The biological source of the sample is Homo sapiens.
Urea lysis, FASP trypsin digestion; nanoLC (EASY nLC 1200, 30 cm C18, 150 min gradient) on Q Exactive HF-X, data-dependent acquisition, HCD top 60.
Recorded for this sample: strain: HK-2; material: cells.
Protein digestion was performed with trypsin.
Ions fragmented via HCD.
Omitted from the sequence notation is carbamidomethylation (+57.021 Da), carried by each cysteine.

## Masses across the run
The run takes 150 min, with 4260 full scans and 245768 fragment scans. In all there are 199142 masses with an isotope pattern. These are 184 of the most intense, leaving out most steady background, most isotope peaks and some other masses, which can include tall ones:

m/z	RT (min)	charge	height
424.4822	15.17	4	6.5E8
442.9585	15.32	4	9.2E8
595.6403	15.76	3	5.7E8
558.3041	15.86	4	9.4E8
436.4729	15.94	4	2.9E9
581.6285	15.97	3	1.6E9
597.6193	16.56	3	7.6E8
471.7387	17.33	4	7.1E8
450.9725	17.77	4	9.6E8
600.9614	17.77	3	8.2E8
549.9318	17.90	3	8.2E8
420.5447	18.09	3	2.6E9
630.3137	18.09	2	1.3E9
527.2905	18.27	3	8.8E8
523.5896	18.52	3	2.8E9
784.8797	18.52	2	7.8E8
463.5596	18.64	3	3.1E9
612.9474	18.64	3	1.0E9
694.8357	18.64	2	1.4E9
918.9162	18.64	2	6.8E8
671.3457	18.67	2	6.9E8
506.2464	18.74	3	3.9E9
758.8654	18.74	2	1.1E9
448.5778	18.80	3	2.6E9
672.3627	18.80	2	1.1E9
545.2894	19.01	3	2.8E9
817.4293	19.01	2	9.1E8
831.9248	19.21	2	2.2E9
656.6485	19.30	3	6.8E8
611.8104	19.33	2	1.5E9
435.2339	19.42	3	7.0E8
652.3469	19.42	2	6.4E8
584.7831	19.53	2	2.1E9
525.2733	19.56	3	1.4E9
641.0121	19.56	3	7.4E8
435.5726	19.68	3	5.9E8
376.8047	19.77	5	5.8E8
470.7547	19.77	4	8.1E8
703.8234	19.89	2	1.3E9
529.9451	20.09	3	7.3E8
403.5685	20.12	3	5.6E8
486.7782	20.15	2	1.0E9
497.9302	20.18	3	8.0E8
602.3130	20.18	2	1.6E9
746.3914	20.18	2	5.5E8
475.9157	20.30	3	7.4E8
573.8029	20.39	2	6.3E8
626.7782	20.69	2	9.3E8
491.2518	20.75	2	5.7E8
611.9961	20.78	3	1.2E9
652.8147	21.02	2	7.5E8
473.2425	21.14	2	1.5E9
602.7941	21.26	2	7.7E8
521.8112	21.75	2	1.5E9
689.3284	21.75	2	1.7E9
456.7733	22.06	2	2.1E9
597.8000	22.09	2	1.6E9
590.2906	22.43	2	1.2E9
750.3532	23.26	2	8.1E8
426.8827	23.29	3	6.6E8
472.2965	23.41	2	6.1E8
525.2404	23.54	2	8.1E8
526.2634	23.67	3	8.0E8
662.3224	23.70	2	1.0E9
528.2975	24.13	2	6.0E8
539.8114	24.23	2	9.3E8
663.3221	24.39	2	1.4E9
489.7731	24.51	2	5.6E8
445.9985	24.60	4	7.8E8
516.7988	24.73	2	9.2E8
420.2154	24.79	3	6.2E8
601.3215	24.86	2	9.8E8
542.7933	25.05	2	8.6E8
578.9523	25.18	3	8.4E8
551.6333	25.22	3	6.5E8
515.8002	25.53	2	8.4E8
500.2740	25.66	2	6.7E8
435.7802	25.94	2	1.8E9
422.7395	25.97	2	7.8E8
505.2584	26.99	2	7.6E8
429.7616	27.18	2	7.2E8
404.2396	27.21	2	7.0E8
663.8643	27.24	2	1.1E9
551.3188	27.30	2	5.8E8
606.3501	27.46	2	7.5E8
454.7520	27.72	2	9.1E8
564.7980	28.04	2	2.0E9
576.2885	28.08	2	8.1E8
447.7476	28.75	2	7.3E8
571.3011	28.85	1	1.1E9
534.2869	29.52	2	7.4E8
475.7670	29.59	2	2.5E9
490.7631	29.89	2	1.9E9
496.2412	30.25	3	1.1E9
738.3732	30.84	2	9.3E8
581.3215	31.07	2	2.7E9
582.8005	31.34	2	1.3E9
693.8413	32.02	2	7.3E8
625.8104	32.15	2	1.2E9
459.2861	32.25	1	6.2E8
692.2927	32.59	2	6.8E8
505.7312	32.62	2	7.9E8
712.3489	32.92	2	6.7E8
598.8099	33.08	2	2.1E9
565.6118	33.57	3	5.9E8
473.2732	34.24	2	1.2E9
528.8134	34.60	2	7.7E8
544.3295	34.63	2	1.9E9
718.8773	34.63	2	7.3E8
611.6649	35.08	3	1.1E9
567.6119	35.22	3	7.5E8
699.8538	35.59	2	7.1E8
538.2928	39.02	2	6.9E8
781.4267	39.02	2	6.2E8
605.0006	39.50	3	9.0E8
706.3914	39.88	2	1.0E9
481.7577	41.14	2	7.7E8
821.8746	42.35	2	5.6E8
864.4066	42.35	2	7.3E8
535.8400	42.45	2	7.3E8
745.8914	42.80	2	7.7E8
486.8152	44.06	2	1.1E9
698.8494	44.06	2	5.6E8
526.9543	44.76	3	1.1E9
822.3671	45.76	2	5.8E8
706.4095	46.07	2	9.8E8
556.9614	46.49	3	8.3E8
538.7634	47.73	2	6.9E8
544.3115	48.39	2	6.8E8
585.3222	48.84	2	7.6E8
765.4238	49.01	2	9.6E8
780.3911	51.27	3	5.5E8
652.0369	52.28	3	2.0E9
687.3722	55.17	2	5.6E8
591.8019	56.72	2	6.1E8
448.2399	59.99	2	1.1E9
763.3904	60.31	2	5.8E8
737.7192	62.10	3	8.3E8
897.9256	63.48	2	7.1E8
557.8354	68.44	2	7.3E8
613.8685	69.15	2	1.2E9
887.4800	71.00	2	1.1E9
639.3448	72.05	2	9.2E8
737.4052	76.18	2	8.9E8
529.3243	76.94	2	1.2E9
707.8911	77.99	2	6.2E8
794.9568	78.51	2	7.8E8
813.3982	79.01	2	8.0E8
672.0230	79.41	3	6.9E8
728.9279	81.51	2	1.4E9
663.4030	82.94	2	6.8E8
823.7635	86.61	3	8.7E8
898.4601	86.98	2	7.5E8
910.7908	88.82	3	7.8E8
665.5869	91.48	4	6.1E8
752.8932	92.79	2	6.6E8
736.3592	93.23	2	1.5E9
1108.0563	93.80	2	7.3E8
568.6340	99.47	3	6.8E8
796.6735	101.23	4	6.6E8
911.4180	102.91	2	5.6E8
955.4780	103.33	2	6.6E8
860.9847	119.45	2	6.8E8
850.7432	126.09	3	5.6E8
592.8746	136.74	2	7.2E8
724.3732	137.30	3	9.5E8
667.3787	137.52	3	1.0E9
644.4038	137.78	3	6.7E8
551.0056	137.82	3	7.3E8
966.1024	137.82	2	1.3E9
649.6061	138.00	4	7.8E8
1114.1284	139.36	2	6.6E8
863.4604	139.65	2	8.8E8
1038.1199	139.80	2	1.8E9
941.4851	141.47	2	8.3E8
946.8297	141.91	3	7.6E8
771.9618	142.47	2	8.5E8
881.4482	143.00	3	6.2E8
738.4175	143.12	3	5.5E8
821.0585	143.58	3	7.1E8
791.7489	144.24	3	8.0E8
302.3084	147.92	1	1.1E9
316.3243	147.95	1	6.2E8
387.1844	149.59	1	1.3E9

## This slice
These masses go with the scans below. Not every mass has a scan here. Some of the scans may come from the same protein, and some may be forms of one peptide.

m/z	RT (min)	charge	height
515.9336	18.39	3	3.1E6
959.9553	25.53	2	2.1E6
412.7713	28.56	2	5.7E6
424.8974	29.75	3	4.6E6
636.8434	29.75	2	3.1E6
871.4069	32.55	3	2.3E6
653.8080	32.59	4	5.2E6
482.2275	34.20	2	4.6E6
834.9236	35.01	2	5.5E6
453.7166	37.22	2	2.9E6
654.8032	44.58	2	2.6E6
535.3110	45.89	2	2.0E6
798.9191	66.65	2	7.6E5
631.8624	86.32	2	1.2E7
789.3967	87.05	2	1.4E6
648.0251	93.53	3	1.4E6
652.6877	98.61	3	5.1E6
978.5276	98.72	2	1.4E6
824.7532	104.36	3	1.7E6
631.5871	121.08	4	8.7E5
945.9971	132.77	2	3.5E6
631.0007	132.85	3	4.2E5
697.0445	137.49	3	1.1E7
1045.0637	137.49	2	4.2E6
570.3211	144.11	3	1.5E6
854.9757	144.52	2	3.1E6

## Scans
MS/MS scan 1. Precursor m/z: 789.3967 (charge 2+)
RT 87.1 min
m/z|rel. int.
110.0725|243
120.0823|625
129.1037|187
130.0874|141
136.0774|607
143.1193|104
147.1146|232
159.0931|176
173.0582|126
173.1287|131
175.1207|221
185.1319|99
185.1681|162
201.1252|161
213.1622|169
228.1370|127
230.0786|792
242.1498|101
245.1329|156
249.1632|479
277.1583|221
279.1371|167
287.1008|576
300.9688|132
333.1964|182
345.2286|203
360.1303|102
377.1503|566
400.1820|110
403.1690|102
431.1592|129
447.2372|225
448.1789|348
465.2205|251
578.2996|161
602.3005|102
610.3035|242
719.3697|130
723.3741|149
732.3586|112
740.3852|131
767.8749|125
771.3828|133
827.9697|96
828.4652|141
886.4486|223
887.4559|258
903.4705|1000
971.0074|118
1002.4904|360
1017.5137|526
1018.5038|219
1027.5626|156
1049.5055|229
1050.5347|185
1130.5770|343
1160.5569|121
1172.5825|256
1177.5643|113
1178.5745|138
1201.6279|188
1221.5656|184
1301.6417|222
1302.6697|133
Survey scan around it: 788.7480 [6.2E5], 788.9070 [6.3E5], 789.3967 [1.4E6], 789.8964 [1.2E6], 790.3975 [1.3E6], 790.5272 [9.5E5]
Explained peaks:
147.11,y1 +K
465.22,y4 +CSA
578.30,y5 +L
903.47,y8 +PDI
1017.51,y9 +N
1130.58,y10 +L
1201.63,y11 +A
230.08,b2 +DN
377.15,b3 +F
448.18,b4 +A
129.10,y1-H2O
130.09,y1-NH3
201.13,y2-NH3
886.45,y8-NH3
723.37,y13-NH3(2+)
431.16,b4-NH3
120.08,imm(F)
Best hit: DNFALNPDILCSAK
Chance of being right: 99%
Runners-up: none found

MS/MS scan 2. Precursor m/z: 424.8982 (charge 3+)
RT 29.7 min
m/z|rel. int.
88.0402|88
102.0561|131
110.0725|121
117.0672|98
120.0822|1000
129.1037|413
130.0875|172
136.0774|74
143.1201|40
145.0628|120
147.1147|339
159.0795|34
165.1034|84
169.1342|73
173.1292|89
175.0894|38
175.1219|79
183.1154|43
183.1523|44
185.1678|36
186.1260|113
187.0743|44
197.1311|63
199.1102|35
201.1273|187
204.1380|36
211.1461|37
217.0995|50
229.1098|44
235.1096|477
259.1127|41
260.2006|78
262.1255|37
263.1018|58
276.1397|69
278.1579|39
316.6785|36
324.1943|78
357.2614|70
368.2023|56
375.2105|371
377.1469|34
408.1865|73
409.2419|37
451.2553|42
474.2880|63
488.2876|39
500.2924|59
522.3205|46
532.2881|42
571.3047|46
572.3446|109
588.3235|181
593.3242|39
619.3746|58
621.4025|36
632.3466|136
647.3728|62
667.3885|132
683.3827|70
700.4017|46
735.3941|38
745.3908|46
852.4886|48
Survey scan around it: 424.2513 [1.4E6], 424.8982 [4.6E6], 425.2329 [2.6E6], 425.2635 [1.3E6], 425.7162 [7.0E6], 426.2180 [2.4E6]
Explained peaks:
147.11,y1 +K
260.20,y2 +I
204.14,y3(2+) +F
667.39,y5 +PY
500.29,y8(2+) +FGK
593.32,y10(2+) +GE
145.06,b2 +SG
129.10,y1-H2O
130.09,y1-NH3
117.07,a2
102.06,imm(E)
120.08,imm(F)
136.08,imm(Y)
Best hit: SGEFGKPYFIK
Chance of being right: 99%
Runners-up: none found

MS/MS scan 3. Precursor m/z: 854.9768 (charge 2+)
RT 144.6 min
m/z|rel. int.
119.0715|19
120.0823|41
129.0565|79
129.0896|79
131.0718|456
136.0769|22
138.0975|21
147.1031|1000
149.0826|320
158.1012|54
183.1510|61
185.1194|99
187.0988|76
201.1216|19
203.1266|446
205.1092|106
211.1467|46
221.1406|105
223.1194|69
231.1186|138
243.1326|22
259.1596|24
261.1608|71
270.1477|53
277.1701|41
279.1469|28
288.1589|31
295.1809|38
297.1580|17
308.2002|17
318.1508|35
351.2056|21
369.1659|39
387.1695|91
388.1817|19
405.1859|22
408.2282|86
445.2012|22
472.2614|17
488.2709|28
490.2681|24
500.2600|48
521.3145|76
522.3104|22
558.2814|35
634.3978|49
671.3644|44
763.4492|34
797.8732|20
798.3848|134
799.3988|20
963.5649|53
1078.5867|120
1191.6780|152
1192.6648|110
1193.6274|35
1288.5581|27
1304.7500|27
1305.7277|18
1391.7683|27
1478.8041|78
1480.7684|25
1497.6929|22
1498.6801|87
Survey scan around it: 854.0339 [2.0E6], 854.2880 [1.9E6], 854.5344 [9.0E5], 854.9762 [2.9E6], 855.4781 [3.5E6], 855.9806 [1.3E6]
Explained peaks:
261.16,y2 +NK
408.23,y3 +F
521.31,y4 +L
634.40,y5 +I
763.45,y6 +E
963.56,y8 +SL
1078.59,y9 +D
1191.68,y10 +I
1304.75,y11 +I
1391.77,y12 +S
1478.80,y13 +S
231.12,b2 +MV
318.15,b3 +S
405.19,b4 +S
387.17,b4-H2O
500.26,b5-H2O
203.13,a2
270.15,internal SSI-H2O
288.16,internal SSI
120.08,imm(F)
Best hit: MVSSIIDSLEILFNK
Chance of being right: 99%
Runners-up: none found

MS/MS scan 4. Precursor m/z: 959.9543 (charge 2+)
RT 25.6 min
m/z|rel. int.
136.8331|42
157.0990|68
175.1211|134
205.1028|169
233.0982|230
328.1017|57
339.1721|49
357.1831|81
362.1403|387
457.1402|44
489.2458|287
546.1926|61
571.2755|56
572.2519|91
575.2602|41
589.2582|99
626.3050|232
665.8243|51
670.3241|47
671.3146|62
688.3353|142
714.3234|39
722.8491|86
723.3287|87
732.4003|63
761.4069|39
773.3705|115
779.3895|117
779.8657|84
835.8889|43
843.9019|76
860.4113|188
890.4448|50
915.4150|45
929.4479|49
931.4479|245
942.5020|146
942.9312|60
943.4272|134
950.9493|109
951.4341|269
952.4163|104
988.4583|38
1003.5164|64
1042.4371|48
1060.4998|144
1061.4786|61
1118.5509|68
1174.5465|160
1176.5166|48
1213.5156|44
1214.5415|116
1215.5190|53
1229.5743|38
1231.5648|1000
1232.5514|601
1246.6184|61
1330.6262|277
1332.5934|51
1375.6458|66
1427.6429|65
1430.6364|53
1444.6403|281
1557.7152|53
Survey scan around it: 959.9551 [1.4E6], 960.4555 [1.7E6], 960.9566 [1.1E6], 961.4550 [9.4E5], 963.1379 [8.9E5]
Explained peaks:
175.12,y1 +R
489.25,y4 +GQE
626.31,y5 +H
773.37,y6 +F
860.41,y7 +S
931.45,y8 +A
1060.50,y9 +E
1174.55,y10 +N
1231.56,y11 +G
1330.63,y12 +V
665.82,y12(2+)
1444.64,y13 +N
722.85,y13(2+)
1557.72,y14 +L
779.39,y14(2+)
843.90,y15(2+) +E
233.10,b2 +TM
362.14,b3 +E
589.26,b5 +LN
688.34,b6 +V
988.46,b9 +GNE
1430.64,b13
1213.52,y11-H2O
1214.54,y11-NH3
1427.64,y13-NH3
714.32,y13-NH3(2+)
572.25,b5-NH3
670.32,b6-H2O
671.31,b6-NH3
1042.44,b10-NH3
205.10,a2
950.95,parent-H2O(2+)
951.43,parent-NH3(2+)
157.10,internal VG
339.17,internal ELN-H2O
357.18,internal ELN
Best hit: TMELNVGNEASFHGQER
Chance of being right: 99%
Runners-up: none found

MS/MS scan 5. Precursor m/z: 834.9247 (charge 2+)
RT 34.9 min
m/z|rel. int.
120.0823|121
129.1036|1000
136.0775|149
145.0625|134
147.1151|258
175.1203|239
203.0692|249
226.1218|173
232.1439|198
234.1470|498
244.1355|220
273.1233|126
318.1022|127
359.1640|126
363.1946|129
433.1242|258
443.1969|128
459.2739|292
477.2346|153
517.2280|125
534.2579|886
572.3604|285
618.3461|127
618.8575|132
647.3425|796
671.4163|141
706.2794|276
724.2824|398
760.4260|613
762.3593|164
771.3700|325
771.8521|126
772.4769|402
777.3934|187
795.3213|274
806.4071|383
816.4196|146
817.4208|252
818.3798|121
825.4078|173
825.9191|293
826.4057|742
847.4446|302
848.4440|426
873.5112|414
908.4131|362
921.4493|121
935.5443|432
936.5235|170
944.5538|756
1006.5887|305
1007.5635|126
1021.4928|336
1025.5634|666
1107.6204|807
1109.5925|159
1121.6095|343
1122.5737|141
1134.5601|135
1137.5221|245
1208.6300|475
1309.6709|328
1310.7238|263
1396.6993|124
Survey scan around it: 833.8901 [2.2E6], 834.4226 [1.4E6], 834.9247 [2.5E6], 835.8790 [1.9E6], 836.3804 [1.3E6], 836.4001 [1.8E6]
Explained peaks:
175.12,y1 +R
232.14,y2 +G
459.27,y4 +QV
572.36,y5 +I
671.42,y6 +V
772.48,y7 +T
935.54,y8 +Y
1006.59,y9 +A
1121.61,y10 +D
1208.63,y11 +S
1309.67,y12 +T
1396.70,y13 +S
145.06,b2 +SG
273.12,b4 +AG
443.20,b6-H2O
825.92,parent-H2O(2+)
826.41,parent-NH3(2+)
136.08,imm(Y)
Best hit: SGAGSTSDAYTVIQVGR
Chance of being right: 99%
Runners-up: none found

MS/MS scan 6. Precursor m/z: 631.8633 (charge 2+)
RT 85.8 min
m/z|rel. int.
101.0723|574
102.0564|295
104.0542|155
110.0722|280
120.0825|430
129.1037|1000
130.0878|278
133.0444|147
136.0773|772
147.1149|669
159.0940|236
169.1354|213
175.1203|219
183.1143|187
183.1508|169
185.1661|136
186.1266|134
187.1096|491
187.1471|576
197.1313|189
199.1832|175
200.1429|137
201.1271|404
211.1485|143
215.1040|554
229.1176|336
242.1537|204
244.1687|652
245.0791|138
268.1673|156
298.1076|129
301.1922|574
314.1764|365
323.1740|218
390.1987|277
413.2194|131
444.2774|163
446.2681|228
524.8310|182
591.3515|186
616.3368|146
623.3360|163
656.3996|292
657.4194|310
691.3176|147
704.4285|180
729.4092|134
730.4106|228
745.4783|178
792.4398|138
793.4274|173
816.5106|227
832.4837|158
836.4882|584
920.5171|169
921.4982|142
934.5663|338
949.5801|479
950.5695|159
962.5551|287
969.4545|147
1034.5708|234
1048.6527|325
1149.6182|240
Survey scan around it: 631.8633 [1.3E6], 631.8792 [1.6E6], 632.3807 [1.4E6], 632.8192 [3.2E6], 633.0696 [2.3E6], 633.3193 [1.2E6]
Explained peaks:
147.11,y1 +K
244.17,y2 +P
444.28,y4 +SL
591.35,y5 +F
704.43,y6 +L
832.48,y7 +Q
1034.57,y9 +TT
1149.62,y10 +D
229.12,b2 +ID
130.09,y1-NH3
201.13,a2
623.34,parent-NH3(2+)
120.08,imm(F)
Best hit: IDTTQLFSLPK
Chance of being right: 99%
Runners-up: none found

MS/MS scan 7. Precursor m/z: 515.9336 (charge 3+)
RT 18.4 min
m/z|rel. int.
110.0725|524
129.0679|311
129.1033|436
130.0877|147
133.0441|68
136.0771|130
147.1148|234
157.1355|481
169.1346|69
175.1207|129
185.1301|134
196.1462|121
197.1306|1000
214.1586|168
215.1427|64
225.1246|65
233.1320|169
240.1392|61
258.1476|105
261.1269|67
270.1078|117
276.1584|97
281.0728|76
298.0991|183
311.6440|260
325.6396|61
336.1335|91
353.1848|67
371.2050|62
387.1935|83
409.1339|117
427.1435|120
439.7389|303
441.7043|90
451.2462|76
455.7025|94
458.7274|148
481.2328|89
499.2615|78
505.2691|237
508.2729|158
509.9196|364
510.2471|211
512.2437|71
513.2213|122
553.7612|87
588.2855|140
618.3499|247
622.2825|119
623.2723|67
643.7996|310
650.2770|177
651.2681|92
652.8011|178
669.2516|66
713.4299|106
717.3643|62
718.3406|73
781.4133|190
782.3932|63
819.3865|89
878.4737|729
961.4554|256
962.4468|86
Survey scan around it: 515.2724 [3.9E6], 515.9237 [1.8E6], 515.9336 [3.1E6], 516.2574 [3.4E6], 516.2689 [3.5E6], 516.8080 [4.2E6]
Explained peaks:
147.11,y1 +K
371.21,y3 +HS
499.26,y4 +Q
961.46,y9
481.23,y9(2+)
185.13,b2 +AI
129.10,y1-H2O
130.09,y1-NH3
157.14,a2
509.92,parent-H2O(3+)
510.25,parent-NH3(3+)
110.07,imm(H)
136.08,imm(Y)
Best hit: AIESAIGGNAYQHSK
Chance of being right: 70%
Runners-up: something else [30%]

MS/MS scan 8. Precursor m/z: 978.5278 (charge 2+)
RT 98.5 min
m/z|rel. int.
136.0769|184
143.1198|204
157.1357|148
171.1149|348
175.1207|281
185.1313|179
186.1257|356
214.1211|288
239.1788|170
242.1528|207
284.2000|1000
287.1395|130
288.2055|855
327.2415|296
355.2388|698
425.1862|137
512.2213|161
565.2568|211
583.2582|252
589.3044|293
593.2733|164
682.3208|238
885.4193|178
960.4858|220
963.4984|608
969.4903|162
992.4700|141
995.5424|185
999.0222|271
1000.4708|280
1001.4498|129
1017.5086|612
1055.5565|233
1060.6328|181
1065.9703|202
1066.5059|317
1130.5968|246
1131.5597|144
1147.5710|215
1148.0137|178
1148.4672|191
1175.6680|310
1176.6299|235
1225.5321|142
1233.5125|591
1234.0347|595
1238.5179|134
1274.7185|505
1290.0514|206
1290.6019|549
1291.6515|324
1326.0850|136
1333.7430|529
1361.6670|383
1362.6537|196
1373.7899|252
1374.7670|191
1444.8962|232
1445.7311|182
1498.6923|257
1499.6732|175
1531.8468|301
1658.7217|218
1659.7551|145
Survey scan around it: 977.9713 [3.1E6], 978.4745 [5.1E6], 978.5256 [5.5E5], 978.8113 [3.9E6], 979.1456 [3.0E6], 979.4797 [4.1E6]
Explained peaks:
175.12,y1 +R
1060.63,y9
1175.67,y10 +D
1274.72,y11 +V
1373.79,y12 +V
1531.85,y14 +SA
425.19,b4
512.22,b5 +S
583.26,b6 +A
682.32,b7 +V
1225.53,b12-H2O
969.49,parent-H2O(2+)
Best hit: GETHSAVVDFEALNVIVR
Chance of being right: 90%
Runners-up: none found
Likely co-fragmented peptide: GLLALGDYMNVQCHACIGGTNVGEDIR, charge 3, m/z 978.48; its peaks: b2 171.11, b3 284.20, y2 288.21, b4 355.24, y9 960.49, y10 1017.51, y11 1130.60, y13 1361.67

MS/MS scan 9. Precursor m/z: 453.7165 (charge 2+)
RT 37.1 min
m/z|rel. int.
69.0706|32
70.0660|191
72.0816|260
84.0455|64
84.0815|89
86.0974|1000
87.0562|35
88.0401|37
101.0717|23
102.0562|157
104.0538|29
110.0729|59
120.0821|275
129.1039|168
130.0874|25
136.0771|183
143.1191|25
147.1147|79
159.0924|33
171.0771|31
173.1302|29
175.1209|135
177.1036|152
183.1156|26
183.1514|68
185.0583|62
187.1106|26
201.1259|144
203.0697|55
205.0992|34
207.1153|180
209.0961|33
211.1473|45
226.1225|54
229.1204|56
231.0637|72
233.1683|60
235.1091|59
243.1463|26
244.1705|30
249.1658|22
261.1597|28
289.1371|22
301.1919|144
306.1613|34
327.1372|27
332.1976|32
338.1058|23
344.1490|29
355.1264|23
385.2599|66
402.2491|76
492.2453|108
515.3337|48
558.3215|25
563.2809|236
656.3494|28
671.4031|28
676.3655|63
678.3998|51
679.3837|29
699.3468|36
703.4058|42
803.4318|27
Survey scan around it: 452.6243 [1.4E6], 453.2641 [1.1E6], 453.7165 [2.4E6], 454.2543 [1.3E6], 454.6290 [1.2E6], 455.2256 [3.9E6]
Explained peaks:
175.12,y1 +R
306.16,y2 +M
492.25,y3 +W
563.28,y4 +A
676.37,y5 +I
231.06,b2 +DD
344.15,b3 +I
289.14,y2-NH3
88.04,a1
203.07,a2
86.10,imm(L/I)
104.05,imm(M)
159.09,imm(W)
Best hit: DDIAWMR
Chance of being right: 98%
Runners-up: none found

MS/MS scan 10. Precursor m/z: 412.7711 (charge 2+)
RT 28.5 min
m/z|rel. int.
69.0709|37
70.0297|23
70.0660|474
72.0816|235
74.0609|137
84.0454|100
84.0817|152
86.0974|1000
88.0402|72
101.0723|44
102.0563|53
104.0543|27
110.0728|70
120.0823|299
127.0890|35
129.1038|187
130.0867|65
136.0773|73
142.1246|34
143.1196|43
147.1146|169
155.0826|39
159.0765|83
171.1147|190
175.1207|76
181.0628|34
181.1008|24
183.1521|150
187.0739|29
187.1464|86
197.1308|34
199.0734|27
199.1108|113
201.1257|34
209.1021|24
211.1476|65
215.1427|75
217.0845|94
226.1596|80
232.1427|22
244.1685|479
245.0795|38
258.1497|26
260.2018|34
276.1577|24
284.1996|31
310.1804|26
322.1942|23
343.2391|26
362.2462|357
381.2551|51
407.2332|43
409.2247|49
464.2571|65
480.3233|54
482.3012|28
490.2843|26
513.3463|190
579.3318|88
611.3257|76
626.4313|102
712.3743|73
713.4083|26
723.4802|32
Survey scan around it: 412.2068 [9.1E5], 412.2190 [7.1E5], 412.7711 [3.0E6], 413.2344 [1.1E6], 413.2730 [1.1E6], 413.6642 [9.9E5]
Explained peaks:
147.11,y1 +K
244.17,y2 +P
343.24,y3 +V
513.35,y5 +GL
626.43,y6 +I
723.48,y7 +P
362.25,y7(2+)
199.11,b2 +TP
482.30,b5 +IGL
129.10,y1-H2O
130.09,y1-NH3
226.16,y2-H2O
181.10,b2-H2O
74.06,a1
171.11,a2
284.20,a3
183.15,internal PI-CO
197.13,internal VP
211.15,internal PI
381.26,internal PIGL
480.32,internal PIGLV
70.07,imm(P)
72.08,imm(V)
84.08,imm(K-NH3)
86.10,imm(L/I)
Best hit: TPIGLVPK
Chance of being right: 99%
Runners-up: none found

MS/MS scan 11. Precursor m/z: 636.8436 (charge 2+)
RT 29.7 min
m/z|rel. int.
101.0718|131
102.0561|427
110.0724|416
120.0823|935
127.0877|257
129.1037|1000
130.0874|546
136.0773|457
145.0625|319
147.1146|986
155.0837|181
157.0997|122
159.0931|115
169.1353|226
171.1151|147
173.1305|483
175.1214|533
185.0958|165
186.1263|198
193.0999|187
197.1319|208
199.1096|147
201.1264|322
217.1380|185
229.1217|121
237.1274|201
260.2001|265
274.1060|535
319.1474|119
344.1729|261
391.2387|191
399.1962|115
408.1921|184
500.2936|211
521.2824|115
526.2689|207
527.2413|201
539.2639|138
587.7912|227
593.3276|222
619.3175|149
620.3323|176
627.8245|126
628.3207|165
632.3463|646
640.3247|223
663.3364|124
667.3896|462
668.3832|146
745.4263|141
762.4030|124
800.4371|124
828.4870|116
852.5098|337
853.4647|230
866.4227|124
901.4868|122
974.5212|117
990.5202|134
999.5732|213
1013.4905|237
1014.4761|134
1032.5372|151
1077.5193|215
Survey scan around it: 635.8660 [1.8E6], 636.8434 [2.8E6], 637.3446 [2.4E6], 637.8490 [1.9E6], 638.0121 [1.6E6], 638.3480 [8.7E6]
The same neutral mass as scan 2, in a different charge state and at about the same time. Recurring here: scan 2's b2, y1, y2, y5, y8(2+) and y10(2+).
Explained peaks:
147.11,y1 +K
260.20,y2 +I
667.39,y5 +PYF
852.51,y7 +GK
999.57,y8 +F
500.29,y8(2+)
593.33,y10(2+) +GE
145.06,b2 +SG
274.11,b3 +E
866.42,b8
1013.49,b9 +F
129.10,y1-H2O
130.09,y1-NH3
521.28,internal PYFI
102.06,imm(E)
120.08,imm(F)
136.08,imm(Y)
Best hit: SGEFGKPYFIK
Chance of being right: 99%
Runners-up: none found

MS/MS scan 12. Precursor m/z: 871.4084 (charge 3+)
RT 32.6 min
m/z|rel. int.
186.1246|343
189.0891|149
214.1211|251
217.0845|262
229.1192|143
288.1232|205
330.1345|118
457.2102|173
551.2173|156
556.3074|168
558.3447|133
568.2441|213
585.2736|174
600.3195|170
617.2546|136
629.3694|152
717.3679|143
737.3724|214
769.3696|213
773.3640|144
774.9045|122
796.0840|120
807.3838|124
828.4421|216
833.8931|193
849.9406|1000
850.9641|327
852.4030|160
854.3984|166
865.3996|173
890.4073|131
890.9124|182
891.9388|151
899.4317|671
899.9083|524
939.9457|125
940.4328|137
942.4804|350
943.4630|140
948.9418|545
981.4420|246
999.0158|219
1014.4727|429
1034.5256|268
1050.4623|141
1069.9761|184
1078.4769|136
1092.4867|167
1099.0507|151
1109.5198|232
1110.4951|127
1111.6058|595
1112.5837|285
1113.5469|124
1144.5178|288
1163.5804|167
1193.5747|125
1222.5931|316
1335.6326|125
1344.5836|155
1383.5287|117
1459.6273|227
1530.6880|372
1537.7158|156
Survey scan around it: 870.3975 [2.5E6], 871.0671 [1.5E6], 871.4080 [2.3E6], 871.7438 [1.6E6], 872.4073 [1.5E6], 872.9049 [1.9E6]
Explained peaks:
600.32,y5
737.37,y6 +H
852.40,y7 +D
981.44,y8 +E
1109.52,y9 +Q
1222.59,y10 +L
1537.72,y13 +SDI
769.37,y13(2+)
833.89,y14(2+) +E
948.94,y16(2+) +VM
1014.47,y17(2+) +M
1078.48,y18(2+) +Q
229.12,b2 +LD
457.21,b4 +NN
585.27,b5 +Q
1092.49,y9-NH3
890.41,y15-H2O(2+)
890.91,y15-NH3(2+)
939.95,y16-H2O(2+)
940.43,y16-NH3(2+)
1069.98,y18-NH3(2+)
568.24,b5-NH3
865.40,parent-H2O(3+)
Best hit: LDNNQMVMESDILQEDHHTSQK
Chance of being right: 99%
Runners-up: none found

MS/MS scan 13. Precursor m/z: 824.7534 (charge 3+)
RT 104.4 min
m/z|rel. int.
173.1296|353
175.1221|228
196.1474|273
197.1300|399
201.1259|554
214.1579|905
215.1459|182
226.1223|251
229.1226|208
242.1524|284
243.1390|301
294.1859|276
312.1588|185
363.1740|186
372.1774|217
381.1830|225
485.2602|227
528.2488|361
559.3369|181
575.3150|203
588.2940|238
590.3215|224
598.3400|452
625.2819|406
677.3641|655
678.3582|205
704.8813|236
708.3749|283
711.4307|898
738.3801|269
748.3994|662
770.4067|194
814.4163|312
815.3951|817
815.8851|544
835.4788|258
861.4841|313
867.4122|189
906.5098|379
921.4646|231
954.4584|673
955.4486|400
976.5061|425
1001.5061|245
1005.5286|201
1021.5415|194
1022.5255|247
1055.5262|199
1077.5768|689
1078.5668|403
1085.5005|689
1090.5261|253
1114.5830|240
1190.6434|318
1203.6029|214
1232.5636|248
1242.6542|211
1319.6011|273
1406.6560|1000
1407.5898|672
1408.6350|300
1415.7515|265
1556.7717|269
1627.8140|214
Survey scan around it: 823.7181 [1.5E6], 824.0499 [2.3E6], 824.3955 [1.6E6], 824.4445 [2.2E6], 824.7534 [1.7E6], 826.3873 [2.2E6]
Explained peaks:
294.19,y2 +FK
1001.51,y8
1114.58,y9 +L
1242.65,y10 +Q
1556.77,y13 +GEQ
1627.81,y14 +A
814.42,y14(2+)
921.46,y16(2+) +DV
201.13,b2 +LS
955.45,b10-H2O
173.13,a2
Best hit: LSIDAMDVAGEQQLDVEHNLFK
Chance of being right: 90%
Runners-up: none found

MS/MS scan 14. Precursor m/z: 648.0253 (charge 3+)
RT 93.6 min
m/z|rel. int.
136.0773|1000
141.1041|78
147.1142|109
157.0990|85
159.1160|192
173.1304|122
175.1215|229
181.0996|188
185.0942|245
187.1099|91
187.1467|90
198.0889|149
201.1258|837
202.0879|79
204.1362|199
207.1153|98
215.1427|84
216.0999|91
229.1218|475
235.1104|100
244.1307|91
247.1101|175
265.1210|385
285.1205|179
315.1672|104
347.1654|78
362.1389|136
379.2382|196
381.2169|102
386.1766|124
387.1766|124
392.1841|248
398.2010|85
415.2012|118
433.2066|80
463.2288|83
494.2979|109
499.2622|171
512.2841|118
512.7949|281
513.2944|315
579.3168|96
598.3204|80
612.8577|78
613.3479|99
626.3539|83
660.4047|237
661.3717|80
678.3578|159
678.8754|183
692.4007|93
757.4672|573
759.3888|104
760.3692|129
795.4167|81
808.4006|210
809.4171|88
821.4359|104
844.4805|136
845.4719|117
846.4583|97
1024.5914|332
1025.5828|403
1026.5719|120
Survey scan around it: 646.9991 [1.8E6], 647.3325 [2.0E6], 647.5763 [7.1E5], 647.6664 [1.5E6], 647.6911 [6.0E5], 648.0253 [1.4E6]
Explained peaks:
175.12,y1 +R
660.40,y6
757.47,y7 +P
379.24,y7(2+)
185.09,b2 +SP
381.22,b4-H2O
494.30,b5-H2O
157.10,a2
Best hit: SPLTILQDDNSPGTLTLR with an M+1 precursor
Chance of being right: 90%
Runners-up: none found

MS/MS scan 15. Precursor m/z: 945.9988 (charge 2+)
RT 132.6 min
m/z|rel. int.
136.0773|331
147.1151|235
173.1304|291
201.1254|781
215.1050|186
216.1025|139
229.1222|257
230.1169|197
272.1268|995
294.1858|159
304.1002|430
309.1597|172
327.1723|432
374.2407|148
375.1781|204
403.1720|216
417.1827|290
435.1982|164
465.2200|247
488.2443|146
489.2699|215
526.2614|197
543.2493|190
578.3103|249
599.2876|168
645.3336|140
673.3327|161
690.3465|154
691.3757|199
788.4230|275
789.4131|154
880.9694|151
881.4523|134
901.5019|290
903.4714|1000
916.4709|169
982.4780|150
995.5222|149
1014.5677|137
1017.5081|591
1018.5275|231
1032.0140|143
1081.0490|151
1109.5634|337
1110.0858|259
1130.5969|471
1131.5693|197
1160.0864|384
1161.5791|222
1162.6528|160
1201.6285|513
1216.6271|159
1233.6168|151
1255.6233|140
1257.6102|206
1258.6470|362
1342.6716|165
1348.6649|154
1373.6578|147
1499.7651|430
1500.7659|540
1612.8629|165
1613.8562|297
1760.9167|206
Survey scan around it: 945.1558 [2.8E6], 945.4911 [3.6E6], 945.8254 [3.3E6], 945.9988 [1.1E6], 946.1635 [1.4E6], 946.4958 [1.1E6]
Against scan 1, this peptide measures about 313.20 Da heavier. Shared peaks include that scan's y1, y4, y5, y8, y9, y10 and y11. Moved by the same mass: that scan's b3 to 690.35 (b6 here).
Explained peaks:
147.12,y1 +K
465.22,y4 +CSA
578.31,y5 +L
691.38,y6 +I
903.47,y8 +PD
1017.51,y9 +N
1130.60,y10 +L
1201.63,y11 +A
201.13,b2 +SL
690.35,b6
526.26,b5-NH3
673.33,b6-NH3
173.13,a2
599.29,internal PDILC
Best hit: SLIDNFALNPDILCSAK
Chance of being right: 99%
Runners-up: none found

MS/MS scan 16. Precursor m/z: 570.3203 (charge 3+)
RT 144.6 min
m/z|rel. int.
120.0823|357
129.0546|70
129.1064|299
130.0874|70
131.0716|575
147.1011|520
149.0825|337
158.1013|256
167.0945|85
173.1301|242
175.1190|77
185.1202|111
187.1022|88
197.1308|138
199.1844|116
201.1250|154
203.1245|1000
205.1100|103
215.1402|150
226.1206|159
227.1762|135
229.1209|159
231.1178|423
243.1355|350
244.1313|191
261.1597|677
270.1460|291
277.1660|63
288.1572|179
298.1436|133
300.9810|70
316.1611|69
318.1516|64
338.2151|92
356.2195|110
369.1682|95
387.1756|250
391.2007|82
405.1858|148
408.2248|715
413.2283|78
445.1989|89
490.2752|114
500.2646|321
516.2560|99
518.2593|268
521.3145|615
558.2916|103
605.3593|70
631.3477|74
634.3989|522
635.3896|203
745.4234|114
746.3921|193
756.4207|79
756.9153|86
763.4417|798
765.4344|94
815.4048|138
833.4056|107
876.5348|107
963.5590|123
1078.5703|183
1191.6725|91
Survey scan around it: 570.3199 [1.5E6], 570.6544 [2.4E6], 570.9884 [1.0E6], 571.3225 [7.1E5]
The same neutral mass as scan 3, in a different charge state and at about the same time. Recurring here: that scan's y2, y3, y4, y5, y6, y8, y9 and y10.
Explained peaks:
261.16,y2 +NK
408.22,y3 +F
521.31,y4 +L
634.40,y5 +I
763.44,y6 +E
876.53,y7 +L
963.56,y8 +S
1078.57,y9 +D
1191.67,y10 +I
231.12,b2 +MV
318.15,b3 +S
405.19,b4 +S
518.26,b5 +I
631.35,b6 +I
746.39,b7 +D
833.41,b8 +S
130.09,y1-NH3
244.13,y2-NH3
391.20,y3-NH3
745.42,y6-H2O
387.18,b4-H2O
500.26,b5-H2O
815.40,b8-H2O
203.12,a2
490.28,a5
173.13,internal SI-CO
199.18,internal II-CO
201.13,internal SI
215.14,internal LE-CO
227.18,internal II
229.12,internal ID
243.14,internal LE
270.15,internal SSI-H2O
288.16,internal SSI
356.22,internal LEI
445.20,internal DSLE
120.08,imm(F)
Best hit: MVSSIIDSLEILFNK
Chance of being right: 99%
Runners-up: none found

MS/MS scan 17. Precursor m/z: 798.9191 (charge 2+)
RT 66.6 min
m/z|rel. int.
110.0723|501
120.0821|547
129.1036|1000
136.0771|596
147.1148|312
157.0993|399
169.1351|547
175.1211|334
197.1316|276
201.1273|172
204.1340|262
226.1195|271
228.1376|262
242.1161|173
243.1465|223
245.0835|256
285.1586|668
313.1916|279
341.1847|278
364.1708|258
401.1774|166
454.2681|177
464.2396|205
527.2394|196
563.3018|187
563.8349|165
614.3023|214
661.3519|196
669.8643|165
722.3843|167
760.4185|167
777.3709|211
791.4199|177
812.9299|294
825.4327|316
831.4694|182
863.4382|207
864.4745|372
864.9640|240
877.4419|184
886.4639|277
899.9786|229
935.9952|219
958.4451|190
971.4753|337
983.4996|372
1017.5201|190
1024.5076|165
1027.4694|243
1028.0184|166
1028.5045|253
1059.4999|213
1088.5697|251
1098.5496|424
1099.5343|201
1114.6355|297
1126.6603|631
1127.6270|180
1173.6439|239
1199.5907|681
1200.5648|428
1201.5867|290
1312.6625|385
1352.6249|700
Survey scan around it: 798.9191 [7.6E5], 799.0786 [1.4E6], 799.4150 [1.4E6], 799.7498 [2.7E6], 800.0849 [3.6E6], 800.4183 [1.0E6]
Explained peaks:
175.12,y1 +R
464.24,y4 +ASM
563.30,y5 +V
825.43,y7 +YV
983.50,y9 +SA
1098.55,y10 +D
1199.59,y11 +T
1312.66,y12 +L
157.10,b2 +GV
285.16,b3 +Q
129.10,a2
136.08,imm(Y)
Best hit: GVQLTDSAYVVASMR
Chance of being right: 99%
Runners-up: none found

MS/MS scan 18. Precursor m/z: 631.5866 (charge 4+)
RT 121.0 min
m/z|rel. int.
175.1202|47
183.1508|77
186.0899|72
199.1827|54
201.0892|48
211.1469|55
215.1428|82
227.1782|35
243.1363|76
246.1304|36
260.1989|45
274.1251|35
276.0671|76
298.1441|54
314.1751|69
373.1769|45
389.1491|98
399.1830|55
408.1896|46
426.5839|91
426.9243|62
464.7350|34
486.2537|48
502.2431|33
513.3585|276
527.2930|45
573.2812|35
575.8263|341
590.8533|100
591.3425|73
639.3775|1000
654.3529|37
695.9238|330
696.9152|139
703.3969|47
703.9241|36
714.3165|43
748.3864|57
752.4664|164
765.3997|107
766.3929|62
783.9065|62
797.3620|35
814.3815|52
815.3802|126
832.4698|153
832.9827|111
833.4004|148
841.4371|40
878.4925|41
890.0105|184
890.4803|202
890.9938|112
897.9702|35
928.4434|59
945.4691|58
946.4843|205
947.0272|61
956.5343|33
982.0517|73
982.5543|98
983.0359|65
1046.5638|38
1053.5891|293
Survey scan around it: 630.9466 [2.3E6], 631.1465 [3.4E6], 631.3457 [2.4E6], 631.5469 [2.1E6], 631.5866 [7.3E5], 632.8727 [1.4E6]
Explained peaks: no ion series assigned
Best hit: unknown

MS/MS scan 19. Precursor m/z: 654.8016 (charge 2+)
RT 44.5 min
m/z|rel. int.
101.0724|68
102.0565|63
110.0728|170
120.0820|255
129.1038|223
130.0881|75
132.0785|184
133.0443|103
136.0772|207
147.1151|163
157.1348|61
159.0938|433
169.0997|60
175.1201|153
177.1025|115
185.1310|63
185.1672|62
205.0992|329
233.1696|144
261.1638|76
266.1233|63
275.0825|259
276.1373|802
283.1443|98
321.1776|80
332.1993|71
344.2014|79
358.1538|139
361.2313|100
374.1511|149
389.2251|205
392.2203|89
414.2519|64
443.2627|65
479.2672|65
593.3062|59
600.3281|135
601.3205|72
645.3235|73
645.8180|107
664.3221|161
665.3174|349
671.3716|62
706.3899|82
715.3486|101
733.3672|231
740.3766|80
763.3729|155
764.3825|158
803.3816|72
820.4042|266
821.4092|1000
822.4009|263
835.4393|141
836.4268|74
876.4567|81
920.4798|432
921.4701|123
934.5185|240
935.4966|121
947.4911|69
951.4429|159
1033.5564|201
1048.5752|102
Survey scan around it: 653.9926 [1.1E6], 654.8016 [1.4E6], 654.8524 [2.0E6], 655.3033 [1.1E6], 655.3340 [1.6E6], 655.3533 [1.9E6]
Explained peaks:
175.12,y1 +R
733.37,y6
820.40,y7 +S
951.44,y8 +M
358.15,b3 +GNW
803.38,y7-NH3
101.07,imm(Q)
120.08,imm(F)
159.09,imm(W)
Best hit: GNWMSPADFQR
Chance of being right: 75%
Runners-up: something else [25%]

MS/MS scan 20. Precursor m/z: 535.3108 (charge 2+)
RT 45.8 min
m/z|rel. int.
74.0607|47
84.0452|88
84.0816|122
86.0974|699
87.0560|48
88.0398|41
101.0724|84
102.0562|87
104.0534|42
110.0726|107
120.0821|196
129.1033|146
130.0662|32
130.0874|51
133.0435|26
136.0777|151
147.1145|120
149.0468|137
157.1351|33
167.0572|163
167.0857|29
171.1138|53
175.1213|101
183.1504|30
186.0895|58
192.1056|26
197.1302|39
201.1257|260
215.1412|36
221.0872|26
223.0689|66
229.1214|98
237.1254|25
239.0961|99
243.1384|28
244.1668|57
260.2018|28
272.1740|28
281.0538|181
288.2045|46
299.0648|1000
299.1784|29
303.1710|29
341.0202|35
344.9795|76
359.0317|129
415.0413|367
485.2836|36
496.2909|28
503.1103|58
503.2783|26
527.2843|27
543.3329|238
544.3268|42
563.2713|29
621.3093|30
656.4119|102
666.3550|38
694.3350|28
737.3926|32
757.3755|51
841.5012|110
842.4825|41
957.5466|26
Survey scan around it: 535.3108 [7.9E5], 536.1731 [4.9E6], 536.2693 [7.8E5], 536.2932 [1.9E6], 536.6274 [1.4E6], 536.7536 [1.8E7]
Explained peaks:
175.12,y1 +R
288.20,y2 +I
543.33,y5 +PTG
656.41,y6 +L
841.50,y8 +GQ
229.12,b2 +DL
527.28,b5 +GQL
88.04,a1
201.13,a2
74.06,imm(T)
84.05,imm(Q-NH3)
86.10,imm(L/I)
101.07,imm(Q)
Best hit: DLGQLPTGIR
Chance of being right: 45%
Runners-up: something else [55%]

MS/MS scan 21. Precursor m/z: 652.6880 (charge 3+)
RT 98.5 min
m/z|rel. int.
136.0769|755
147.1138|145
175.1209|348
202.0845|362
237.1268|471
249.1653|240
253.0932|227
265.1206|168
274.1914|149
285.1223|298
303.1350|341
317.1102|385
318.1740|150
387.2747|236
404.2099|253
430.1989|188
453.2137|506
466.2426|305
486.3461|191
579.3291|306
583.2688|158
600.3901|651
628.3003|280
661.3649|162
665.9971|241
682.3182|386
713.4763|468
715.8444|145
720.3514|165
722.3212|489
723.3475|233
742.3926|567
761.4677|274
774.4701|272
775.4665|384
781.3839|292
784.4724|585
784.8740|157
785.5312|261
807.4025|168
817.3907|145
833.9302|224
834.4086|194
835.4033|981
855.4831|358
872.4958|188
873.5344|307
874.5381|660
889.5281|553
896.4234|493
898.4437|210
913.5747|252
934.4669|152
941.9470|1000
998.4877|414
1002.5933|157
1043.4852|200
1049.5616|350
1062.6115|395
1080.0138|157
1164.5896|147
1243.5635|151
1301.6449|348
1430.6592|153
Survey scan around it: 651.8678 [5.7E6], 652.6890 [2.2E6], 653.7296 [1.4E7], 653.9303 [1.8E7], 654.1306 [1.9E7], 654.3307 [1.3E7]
Explained peaks:
175.12,y1 +R
274.19,y2 +V
387.27,y3 +I
486.35,y4 +V
600.39,y5 +N
713.48,y6 +L
682.32,b7
781.38,b8 +V
896.42,b9 +D
1043.49,b10 +F
1243.56,b12 +EA
579.33,y10-H2O(2+)
Best hit: GETHSAVVDFEALNVIVR
Chance of being right: 99%
Runners-up: none found

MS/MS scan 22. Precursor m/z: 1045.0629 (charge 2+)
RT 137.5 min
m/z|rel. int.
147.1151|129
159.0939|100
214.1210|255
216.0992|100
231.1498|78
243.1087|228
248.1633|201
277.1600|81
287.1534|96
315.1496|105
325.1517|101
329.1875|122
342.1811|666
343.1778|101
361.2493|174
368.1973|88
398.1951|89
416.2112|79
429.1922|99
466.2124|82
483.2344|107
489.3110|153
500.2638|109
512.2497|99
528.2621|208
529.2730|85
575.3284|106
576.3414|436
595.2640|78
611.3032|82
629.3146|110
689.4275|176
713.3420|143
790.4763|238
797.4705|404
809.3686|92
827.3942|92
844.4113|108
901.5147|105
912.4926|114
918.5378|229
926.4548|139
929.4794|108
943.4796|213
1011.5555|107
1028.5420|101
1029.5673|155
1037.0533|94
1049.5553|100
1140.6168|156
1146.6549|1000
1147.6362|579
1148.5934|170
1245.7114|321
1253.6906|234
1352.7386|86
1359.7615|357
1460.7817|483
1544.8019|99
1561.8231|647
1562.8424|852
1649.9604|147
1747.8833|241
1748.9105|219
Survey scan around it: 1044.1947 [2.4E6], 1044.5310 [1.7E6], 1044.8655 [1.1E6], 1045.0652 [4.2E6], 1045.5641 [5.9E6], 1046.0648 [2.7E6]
Explained peaks:
147.12,y1 +K
248.16,y2 +T
361.25,y3 +L
489.31,y4 +Q
576.34,y5 +S
689.43,y6 +L
790.48,y7 +T
918.54,y8 +Q
1146.65,y10 +VE
1245.71,y11 +V
1359.76,y12 +N
214.12,b2 +VN
342.18,b3 +Q
528.26,b4 +W
629.31,b5 +T
844.41,b7 +TN
943.48,b8 +V
901.51,y8-NH3
1029.57,y9-H2O
325.15,b3-NH3
611.30,b5-H2O
713.34,b6-NH3
926.45,b8-NH3
500.26,a4
216.10,internal TN
287.15,internal QW-CO
315.15,internal QW
329.19,internal LSQ
429.19,internal NQW
159.09,imm(W)
Best hit: VNQWTTNVVEQTLSQLTK
Chance of being right: 99%
Runners-up: none found

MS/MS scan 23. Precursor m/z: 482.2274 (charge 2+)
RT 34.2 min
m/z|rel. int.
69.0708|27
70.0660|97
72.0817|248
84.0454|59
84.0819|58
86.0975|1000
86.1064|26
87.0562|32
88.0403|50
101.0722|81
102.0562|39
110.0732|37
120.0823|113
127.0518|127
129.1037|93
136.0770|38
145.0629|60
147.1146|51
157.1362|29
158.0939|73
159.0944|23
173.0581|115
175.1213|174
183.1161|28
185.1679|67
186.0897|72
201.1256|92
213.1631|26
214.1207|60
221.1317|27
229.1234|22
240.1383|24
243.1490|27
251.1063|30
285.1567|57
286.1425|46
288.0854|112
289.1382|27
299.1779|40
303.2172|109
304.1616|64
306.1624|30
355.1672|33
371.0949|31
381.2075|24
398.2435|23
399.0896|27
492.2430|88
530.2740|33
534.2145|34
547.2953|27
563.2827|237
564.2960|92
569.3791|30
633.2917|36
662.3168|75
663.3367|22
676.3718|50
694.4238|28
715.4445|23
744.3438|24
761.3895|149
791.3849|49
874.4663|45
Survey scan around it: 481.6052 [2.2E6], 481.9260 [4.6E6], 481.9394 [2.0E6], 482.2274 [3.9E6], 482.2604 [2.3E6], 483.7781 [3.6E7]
Relative to scan 9, this peptide measures about 57.02 Da heavier. Recurring here: scan 9's y1, y2, y3, y4 and y5. Moved by the same mass: that scan's b2 to 288.09 (b3 here).
Explained peaks:
175.12,y1 +R
306.16,y2 +M
492.24,y3 +W
563.28,y4 +A
676.37,y5 +I
791.38,y6 +D
173.06,b2 +GD
288.09,b3 +D
158.09,y1-NH3
289.14,y2-NH3
145.06,a2
86.10,imm(L/I)
88.04,imm(D)
159.09,imm(W)
Best hit: GDDIAWMR
Chance of being right: 99%
Runners-up: none found

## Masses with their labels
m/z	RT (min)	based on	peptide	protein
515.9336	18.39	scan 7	AIESAIGGNAYQHSK (uncertain)	DYNLT1, if the peptide is right
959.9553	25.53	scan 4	TMELNVGNEASFHGQER	RIF1
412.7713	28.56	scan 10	TPIGLVPK	PCK2
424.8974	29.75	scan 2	SGEFGKPYFIK	UNG
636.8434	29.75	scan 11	SGEFGKPYFIK	UNG
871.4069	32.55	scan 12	LDNNQMVMESDILQEDHHTSQK	RIF1
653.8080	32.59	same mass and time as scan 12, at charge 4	LDNNQMVMESDILQEDHHTSQK	RIF1
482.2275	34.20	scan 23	GDDIAWMR	PCK2
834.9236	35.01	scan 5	SGAGSTSDAYTVIQVGR	RAB11FIP5
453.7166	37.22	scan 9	DDIAWMR	PCK2
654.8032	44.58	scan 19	GNWMSPADFQR (uncertain)	PCK2, if the peptide is right
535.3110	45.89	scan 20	DLGQLPTGIR (only a guess)	PCK2, if the peptide is right
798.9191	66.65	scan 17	GVQLTDSAYVVASMR	PCK2
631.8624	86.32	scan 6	IDTTQLFSLPK	PCK2
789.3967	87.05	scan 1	DNFALNPDILCSAK	RIF1
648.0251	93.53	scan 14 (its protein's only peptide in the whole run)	SPLTILQDDNSPGTLTLR with an M+1 precursor	CDCA3 (rests on one peptide)
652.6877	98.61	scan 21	GETHSAVVDFEALNVIVR	RIF1
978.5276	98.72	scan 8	GETHSAVVDFEALNVIVR	RIF1
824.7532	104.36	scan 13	LSIDAMDVAGEQQLDVEHNLFK	ERGIC3
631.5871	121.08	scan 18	unknown	-
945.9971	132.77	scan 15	SLIDNFALNPDILCSAK	RIF1
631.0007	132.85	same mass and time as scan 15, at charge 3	SLIDNFALNPDILCSAK	RIF1
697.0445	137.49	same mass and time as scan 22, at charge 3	VNQWTTNVVEQTLSQLTK	DYNLT1
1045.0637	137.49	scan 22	VNQWTTNVVEQTLSQLTK	DYNLT1
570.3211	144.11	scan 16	MVSSIIDSLEILFNK	RIF1
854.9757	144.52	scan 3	MVSSIIDSLEILFNK	RIF1

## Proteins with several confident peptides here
- Scans 1, 3, 4, 8, 12, 15, 16 and 21: 6 peptides of Telomere-associated protein RIF1 (RIF1, Q5UIP0). These scans cover residues 136-168, 299-315, 1916-1932 and 2098-2119 of its 2472 residues.
- Scans 6, 9, 10, 17 and 23: 5 peptides of Phosphoenolpyruvate carboxykinase [GTP], mitochondrial (PCK2, Q16822). These scans cover residues 175-189, 327-334, 571-578 and 590-600 of its 640 residues. Scans 19 and 20 may belong here too.